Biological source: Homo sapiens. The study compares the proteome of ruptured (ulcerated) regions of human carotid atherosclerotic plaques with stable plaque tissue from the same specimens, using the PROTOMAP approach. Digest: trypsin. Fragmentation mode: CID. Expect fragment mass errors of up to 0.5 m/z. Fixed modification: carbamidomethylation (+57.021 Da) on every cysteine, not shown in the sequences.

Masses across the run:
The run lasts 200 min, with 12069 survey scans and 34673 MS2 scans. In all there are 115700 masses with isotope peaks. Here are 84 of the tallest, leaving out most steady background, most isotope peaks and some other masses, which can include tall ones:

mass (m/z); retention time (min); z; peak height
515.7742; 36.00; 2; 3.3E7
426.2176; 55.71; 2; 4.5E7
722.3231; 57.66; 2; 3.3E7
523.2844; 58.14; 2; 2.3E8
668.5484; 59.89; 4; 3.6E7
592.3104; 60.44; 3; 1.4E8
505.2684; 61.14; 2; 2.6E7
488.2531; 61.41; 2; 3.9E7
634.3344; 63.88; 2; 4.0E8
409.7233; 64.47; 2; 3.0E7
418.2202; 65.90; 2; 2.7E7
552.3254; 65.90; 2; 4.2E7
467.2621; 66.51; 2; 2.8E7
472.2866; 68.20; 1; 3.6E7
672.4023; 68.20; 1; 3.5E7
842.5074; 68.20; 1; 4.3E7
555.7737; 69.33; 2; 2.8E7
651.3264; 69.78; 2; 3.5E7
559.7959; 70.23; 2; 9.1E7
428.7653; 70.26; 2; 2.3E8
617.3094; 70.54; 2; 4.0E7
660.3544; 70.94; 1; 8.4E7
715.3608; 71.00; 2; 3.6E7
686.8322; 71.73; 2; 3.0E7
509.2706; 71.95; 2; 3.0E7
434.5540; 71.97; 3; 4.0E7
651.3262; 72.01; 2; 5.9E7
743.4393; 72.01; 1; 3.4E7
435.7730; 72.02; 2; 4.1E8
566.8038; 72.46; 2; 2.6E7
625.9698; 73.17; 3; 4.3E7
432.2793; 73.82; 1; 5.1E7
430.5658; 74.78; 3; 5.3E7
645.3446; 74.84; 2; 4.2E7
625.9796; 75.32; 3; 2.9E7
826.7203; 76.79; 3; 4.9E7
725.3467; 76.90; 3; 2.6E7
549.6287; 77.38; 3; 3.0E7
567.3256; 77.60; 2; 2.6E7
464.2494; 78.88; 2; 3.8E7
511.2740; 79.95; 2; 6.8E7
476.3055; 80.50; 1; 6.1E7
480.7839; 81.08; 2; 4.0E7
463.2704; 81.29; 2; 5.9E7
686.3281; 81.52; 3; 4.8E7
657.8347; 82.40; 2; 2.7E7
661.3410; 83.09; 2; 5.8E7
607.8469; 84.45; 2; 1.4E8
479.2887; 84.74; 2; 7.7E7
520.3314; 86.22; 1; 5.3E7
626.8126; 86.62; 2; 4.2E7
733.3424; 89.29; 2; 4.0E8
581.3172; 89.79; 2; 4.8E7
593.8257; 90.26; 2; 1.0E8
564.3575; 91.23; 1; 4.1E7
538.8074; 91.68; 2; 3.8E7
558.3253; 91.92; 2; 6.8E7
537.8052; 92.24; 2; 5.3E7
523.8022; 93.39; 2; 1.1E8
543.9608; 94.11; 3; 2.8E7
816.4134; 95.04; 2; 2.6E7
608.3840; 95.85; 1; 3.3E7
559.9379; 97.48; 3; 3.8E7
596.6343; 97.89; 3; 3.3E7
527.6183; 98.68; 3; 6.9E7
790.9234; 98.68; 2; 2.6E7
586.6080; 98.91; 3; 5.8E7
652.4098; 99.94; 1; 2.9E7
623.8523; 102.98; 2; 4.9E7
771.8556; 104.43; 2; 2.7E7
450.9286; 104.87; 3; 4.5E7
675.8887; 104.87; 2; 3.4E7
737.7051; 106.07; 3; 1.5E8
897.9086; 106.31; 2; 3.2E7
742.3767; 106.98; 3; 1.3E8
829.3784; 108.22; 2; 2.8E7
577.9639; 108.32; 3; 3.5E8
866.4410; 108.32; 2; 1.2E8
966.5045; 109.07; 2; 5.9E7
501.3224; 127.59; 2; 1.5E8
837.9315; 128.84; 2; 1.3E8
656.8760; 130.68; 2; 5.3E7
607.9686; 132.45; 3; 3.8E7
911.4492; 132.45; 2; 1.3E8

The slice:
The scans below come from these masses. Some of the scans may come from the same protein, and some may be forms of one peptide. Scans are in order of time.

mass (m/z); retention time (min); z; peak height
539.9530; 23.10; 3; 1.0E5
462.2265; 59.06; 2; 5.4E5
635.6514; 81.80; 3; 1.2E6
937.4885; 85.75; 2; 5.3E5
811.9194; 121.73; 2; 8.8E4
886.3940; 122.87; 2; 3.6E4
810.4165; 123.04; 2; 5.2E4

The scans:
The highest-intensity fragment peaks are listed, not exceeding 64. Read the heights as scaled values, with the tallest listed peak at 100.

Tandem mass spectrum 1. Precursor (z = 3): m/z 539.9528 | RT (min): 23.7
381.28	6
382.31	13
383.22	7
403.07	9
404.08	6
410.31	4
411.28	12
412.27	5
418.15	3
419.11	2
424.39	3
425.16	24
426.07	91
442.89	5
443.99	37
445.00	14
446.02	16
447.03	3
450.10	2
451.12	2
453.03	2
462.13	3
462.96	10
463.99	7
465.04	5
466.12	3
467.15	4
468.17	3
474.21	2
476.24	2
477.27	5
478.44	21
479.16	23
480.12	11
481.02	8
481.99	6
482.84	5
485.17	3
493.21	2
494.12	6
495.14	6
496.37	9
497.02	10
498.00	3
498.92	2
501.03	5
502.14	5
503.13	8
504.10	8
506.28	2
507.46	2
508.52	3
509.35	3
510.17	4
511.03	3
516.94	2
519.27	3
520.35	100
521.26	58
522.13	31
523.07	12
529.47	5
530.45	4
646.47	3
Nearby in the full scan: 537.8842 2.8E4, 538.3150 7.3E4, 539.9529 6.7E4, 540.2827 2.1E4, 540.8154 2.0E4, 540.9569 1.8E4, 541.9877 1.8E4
Possible sequences: none found

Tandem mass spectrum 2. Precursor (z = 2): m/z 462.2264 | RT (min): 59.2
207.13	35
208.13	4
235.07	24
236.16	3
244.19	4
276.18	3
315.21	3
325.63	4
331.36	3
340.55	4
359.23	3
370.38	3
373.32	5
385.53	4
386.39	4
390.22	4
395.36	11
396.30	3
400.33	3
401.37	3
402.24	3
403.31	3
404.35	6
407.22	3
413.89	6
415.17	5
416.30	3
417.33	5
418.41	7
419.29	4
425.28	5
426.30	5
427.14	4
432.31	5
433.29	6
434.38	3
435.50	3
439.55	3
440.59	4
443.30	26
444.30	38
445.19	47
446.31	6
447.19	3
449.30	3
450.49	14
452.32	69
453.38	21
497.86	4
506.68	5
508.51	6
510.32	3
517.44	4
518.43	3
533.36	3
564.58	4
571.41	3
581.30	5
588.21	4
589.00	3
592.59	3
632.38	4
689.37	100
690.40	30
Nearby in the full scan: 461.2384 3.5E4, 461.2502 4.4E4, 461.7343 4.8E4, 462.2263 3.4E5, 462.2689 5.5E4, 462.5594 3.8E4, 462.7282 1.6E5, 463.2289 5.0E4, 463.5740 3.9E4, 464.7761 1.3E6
Possible sequences: {"SFGDLQEK": "fair"}
Source protein: Collagen alpha-3(VI) chain (COL6A3, P12111), if the peptide is right
Peak identities:
207.13	35	a2
208.13	4	none
235.07	24	b2
236.16	3	none
244.19	4	none
276.18	3	y2
315.21	3	none
325.63	4	none
331.36	3	none
340.55	4	none
359.23	3	none
370.38	3	none
373.32	5	none
385.53	4	none
386.39	4	none
390.22	4	none
395.36	11	none
396.30	3	none
400.33	3	none
401.37	3	none
402.24	3	none
403.31	3	none
404.35	6	y3
407.22	3	b4
413.89	6	none
415.17	5	none
416.30	3	none
417.33	5	none
418.41	7	none
419.29	4	none
425.28	5	none
426.30	5	none
427.14	4	none
432.31	5	none
433.29	6	none
434.38	3	none
435.50	3	none
439.55	3	none
440.59	4	none
443.30	26	none
444.30	38	none
445.19	47	none
446.31	6	none
447.19	3	none
449.30	3	none
450.49	14	none
452.32	69	none
453.38	21	none
497.86	4	none
506.68	5	none
508.51	6	none
510.32	3	none
517.44	4	none
518.43	3	none
533.36	3	none
564.58	4	none
571.41	3	none
581.30	5	none
588.21	4	none
589.00	3	none
592.59	3	none
632.38	4	y5
689.37	100	y6
690.40	30	y6 M+1

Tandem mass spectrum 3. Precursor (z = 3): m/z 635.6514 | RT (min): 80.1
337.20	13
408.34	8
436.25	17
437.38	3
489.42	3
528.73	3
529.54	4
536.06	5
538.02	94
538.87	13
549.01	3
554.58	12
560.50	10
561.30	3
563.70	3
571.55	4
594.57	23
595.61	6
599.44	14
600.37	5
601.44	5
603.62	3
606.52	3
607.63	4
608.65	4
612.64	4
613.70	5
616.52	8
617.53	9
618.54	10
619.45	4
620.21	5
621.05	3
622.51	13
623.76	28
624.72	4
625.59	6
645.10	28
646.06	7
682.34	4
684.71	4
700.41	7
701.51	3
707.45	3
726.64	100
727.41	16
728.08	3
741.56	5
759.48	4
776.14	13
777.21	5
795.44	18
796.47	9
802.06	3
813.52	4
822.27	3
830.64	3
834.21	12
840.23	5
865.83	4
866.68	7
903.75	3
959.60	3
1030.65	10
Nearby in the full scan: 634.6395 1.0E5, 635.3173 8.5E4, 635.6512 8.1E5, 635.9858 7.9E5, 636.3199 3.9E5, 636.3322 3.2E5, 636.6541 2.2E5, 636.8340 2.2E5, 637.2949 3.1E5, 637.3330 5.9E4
Possible sequences: unidentified

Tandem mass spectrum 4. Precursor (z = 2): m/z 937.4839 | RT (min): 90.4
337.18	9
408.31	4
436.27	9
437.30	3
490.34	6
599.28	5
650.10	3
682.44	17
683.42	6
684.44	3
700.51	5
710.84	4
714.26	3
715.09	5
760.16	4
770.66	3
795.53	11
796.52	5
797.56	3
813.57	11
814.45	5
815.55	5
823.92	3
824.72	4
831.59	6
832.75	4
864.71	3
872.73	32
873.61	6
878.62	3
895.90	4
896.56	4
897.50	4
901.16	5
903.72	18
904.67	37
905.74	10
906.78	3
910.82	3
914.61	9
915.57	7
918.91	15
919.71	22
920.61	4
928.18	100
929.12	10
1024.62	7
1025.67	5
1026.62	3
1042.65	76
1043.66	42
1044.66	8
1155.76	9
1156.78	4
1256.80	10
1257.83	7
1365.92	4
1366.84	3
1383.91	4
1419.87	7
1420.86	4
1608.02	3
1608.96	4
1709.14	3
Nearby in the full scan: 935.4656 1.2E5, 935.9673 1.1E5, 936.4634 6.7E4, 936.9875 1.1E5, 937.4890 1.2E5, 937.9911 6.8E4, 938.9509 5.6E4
Possible sequences: {"EPQVYTLPPSRDELTK with an M+1 precursor": "good"}
Source protein: Immunoglobulin gamma-1 heavy chain (P0DOX5) (or a close relative)
Peak identities:
337.18	9	b3-H2O
408.31	4	none
436.27	9	b4-H2O
437.30	3	none
490.34	6	y4
599.28	5	none
650.10	3	none
682.44	17	none
683.42	6	none
684.44	3	none
700.51	5	b6-H2O
710.84	4	none
714.26	3	none
715.09	5	none
760.16	4	y13++
770.66	3	none
795.53	11	none
796.52	5	none
797.56	3	none
813.57	11	b7-H2O or b14++
814.45	5	none
815.55	5	none
823.92	3	none
824.72	4	none
831.59	6	none
832.75	4	none
864.71	3	none
872.73	32	y15++
873.61	6	none
878.62	3	none
895.90	4	none
896.56	4	none
897.50	4	none
901.16	5	none
903.72	18	none
904.67	37	none
905.74	10	none
906.78	3	none
910.82	3	none
914.61	9	none
915.57	7	none
918.91	15	none
919.71	22	none
920.61	4	none
928.18	100	parent-H2O++
929.12	10	none
1024.62	7	y9-H2O
1025.67	5	none
1026.62	3	none
1042.65	76	y9
1043.66	42	y9 M+1
1044.66	8	none
1155.76	9	y10
1156.78	4	y10 M+1
1256.80	10	y11
1257.83	7	y11 M+1
1365.92	4	b12-H2O
1366.84	3	none
1383.91	4	b12
1419.87	7	y12
1420.86	4	y12 M+1
1608.02	3	b14-H2O
1608.96	4	b14-NH3
1709.14	3	none

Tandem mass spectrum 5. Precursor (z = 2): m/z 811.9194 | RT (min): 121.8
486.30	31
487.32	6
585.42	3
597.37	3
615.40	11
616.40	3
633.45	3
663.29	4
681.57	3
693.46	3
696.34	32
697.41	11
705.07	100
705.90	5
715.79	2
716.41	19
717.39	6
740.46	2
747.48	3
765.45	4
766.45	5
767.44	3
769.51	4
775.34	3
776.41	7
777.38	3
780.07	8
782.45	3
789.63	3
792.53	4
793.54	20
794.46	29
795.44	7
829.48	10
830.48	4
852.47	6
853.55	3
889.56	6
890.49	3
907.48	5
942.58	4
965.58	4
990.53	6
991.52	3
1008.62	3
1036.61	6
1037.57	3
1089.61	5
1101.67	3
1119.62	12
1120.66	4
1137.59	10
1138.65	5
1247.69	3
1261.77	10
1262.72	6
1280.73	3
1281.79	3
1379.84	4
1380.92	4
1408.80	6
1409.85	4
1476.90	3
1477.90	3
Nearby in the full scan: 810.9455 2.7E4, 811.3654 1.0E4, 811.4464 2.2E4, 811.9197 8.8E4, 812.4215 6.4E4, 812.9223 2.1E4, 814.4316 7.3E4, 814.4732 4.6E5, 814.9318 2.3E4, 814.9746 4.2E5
Possible sequences: {"TIFGDM[Oxidation]LLTEPLEK": "firm"}
Source protein: 1-phosphatidylinositol 4,5-bisphosphate phosphodiesterase beta-2 (PLCB2, Q00722)
Peak identities:
486.30	31	y4
487.32	6	y4 M+1
585.42	3	none
597.37	3	y5-H2O
615.40	11	y5
616.40	3	y5 M+1
633.45	3	none
663.29	4	b6-H2O
681.57	3	none
693.46	3	none
696.34	32	y12-H2O++
697.41	11	none
705.07	100	y12++
705.90	5	none
715.79	2	none
716.41	19	y6
717.39	6	y6 M+1
740.46	2	none
747.48	3	none
765.45	4	none
766.45	5	a7
767.44	3	none
769.51	4	none
775.34	3	none
776.41	7	b7-H2O
777.38	3	b7-H2O M+1
780.07	8	none
782.45	3	none
789.63	3	none
792.53	4	none
793.54	20	none
794.46	29	b7
795.44	7	b7 M+1
829.48	10	y7
830.48	4	y7 M+1
852.47	6	none
853.55	3	none
889.56	6	b8-H2O
890.49	3	b8-H2O M+1
907.48	5	b8
942.58	4	y8
965.58	4	none
990.53	6	b9-H2O
991.52	3	b9-H2O M+1
1008.62	3	b9
1036.61	6	none
1037.57	3	none
1089.61	5	y9
1101.67	3	none
1119.62	12	b10-H2O
1120.66	4	b10-H2O M+1
1137.59	10	b10
1138.65	5	b10 M+1
1247.69	3	none
1261.77	10	y11
1262.72	6	y11 M+1
1280.73	3	none
1281.79	3	none
1379.84	4	none
1380.92	4	none
1408.80	6	y12
1409.85	4	y12 M+1
1476.90	3	b13
1477.90	3	b13 M+1

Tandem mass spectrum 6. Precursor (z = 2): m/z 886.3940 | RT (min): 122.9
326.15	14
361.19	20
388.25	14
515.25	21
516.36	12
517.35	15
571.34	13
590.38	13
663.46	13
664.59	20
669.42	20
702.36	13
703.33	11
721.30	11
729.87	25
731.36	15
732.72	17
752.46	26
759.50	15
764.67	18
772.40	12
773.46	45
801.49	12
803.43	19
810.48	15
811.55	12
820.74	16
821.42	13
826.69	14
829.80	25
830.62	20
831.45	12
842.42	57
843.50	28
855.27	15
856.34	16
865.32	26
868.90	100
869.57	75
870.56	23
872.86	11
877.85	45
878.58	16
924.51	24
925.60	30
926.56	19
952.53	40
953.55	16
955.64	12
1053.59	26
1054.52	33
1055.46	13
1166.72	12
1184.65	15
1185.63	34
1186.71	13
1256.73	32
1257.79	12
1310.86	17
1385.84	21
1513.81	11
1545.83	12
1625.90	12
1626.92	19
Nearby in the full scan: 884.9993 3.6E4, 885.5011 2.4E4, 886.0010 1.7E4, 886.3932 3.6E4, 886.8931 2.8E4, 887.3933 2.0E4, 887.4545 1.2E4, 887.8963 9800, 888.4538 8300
Possible sequences: {"NLCEAMENFM[Oxidation]QQLK": "firm"}
Source protein: C4b-binding protein beta chain (C4BPB, P20851)
Peak identities:
326.15	14	none
361.19	20	none
388.25	14	b3 or y3
515.25	21	none
516.36	12	none
517.35	15	b4
571.34	13	b5-NH3
590.38	13	none
663.46	13	y5
664.59	20	none
669.42	20	none
702.36	13	b6-NH3
703.33	11	none
721.30	11	none
729.87	25	none
731.36	15	none
732.72	17	none
752.46	26	none
759.50	15	none
764.67	18	none
772.40	12	none
773.46	45	none
801.49	12	none
803.43	19	none
810.48	15	y6
811.55	12	none
820.74	16	none
821.42	13	none
826.69	14	none
829.80	25	none
830.62	20	none
831.45	12	none
842.42	57	none
843.50	28	none
855.27	15	none
856.34	16	none
865.32	26	none
868.90	100	none
869.57	75	none
870.56	23	none
872.86	11	none
877.85	45	parent-H2O++
878.58	16	none
924.51	24	y7
925.60	30	none
926.56	19	none
952.53	40	none
953.55	16	none
955.64	12	none
1053.59	26	y8
1054.52	33	none
1055.46	13	none
1166.72	12	none
1184.65	15	y9
1185.63	34	none
1186.71	13	none
1256.73	32	b10
1257.79	12	b10 M+1
1310.86	17	none
1385.84	21	none
1513.81	11	none
1545.83	12	none
1625.90	12	b13
1626.92	19	none

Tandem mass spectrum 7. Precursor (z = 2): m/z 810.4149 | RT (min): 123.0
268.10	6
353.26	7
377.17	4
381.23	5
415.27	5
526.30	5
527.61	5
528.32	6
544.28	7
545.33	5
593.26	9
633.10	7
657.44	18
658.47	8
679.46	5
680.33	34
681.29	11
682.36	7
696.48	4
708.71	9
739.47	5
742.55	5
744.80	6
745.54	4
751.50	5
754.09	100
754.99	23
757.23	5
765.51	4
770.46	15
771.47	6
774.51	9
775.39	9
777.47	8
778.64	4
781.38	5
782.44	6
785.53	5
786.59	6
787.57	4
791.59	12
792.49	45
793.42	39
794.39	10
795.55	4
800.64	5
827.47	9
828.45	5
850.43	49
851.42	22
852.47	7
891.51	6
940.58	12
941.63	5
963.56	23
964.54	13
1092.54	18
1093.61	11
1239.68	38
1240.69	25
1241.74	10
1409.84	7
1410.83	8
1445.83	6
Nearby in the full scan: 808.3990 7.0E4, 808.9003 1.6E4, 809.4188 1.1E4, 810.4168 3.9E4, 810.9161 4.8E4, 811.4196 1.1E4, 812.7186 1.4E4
Possible sequences: {"IPGIFELGISSQ[Deamidated]SDR": "good"}
Source protein: Complement component C8 beta chain (C8B, P07358)
Peak identities:
268.10	6	b3
353.26	7	a4
377.17	4	y3
381.23	5	b4
415.27	5	none
526.30	5	none
527.61	5	none
528.32	6	b5
544.28	7	none
545.33	5	none
593.26	9	y5
633.10	7	none
657.44	18	b6
658.47	8	b6 M+1
679.46	5	none
680.33	34	y6
681.29	11	y6 M+1
682.36	7	none
696.48	4	none
708.71	9	none
739.47	5	none
742.55	5	a7
744.80	6	none
745.54	4	none
751.50	5	none
754.09	100	y14++
754.99	23	none
757.23	5	none
765.51	4	none
770.46	15	b7
771.47	6	b7 M+1
774.51	9	none
775.39	9	none
777.47	8	none
778.64	4	none
781.38	5	none
782.44	6	none
785.53	5	none
786.59	6	none
787.57	4	none
791.59	12	none
792.49	45	none
793.42	39	y7
794.39	10	y7 M+1
795.55	4	none
800.64	5	none
827.47	9	b8
828.45	5	b8 M+1
850.43	49	y8
851.42	22	y8 M+1
852.47	7	none
891.51	6	none
940.58	12	b9
941.63	5	b9 M+1
963.56	23	y9
964.54	13	y9 M+1
1092.54	18	y10
1093.61	11	y10 M+1
1239.68	38	y11
1240.69	25	y11 M+1
1241.74	10	none
1409.84	7	y13
1410.83	8	none
1445.83	6	b14

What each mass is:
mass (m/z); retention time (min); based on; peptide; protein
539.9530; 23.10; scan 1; not assigned; -
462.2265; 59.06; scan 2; SFGDLQEK (uncertain); COL6A3, if the peptide is right
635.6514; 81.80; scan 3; not assigned; -
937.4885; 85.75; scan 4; EPQVYTLPPSRDELTK with an M+1 precursor; Immunoglobulin gamma-1 heavy chain (P0DOX5) (or a close relative)
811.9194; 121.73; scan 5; TIFGDM[Oxidation]LLTEPLEK; PLCB2
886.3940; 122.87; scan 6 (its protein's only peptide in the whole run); NLCEAMENFM[Oxidation]QQLK; C4BPB (rests on one peptide)
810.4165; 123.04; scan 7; IPGIFELGISSQ[Deamidated]SDR; C8B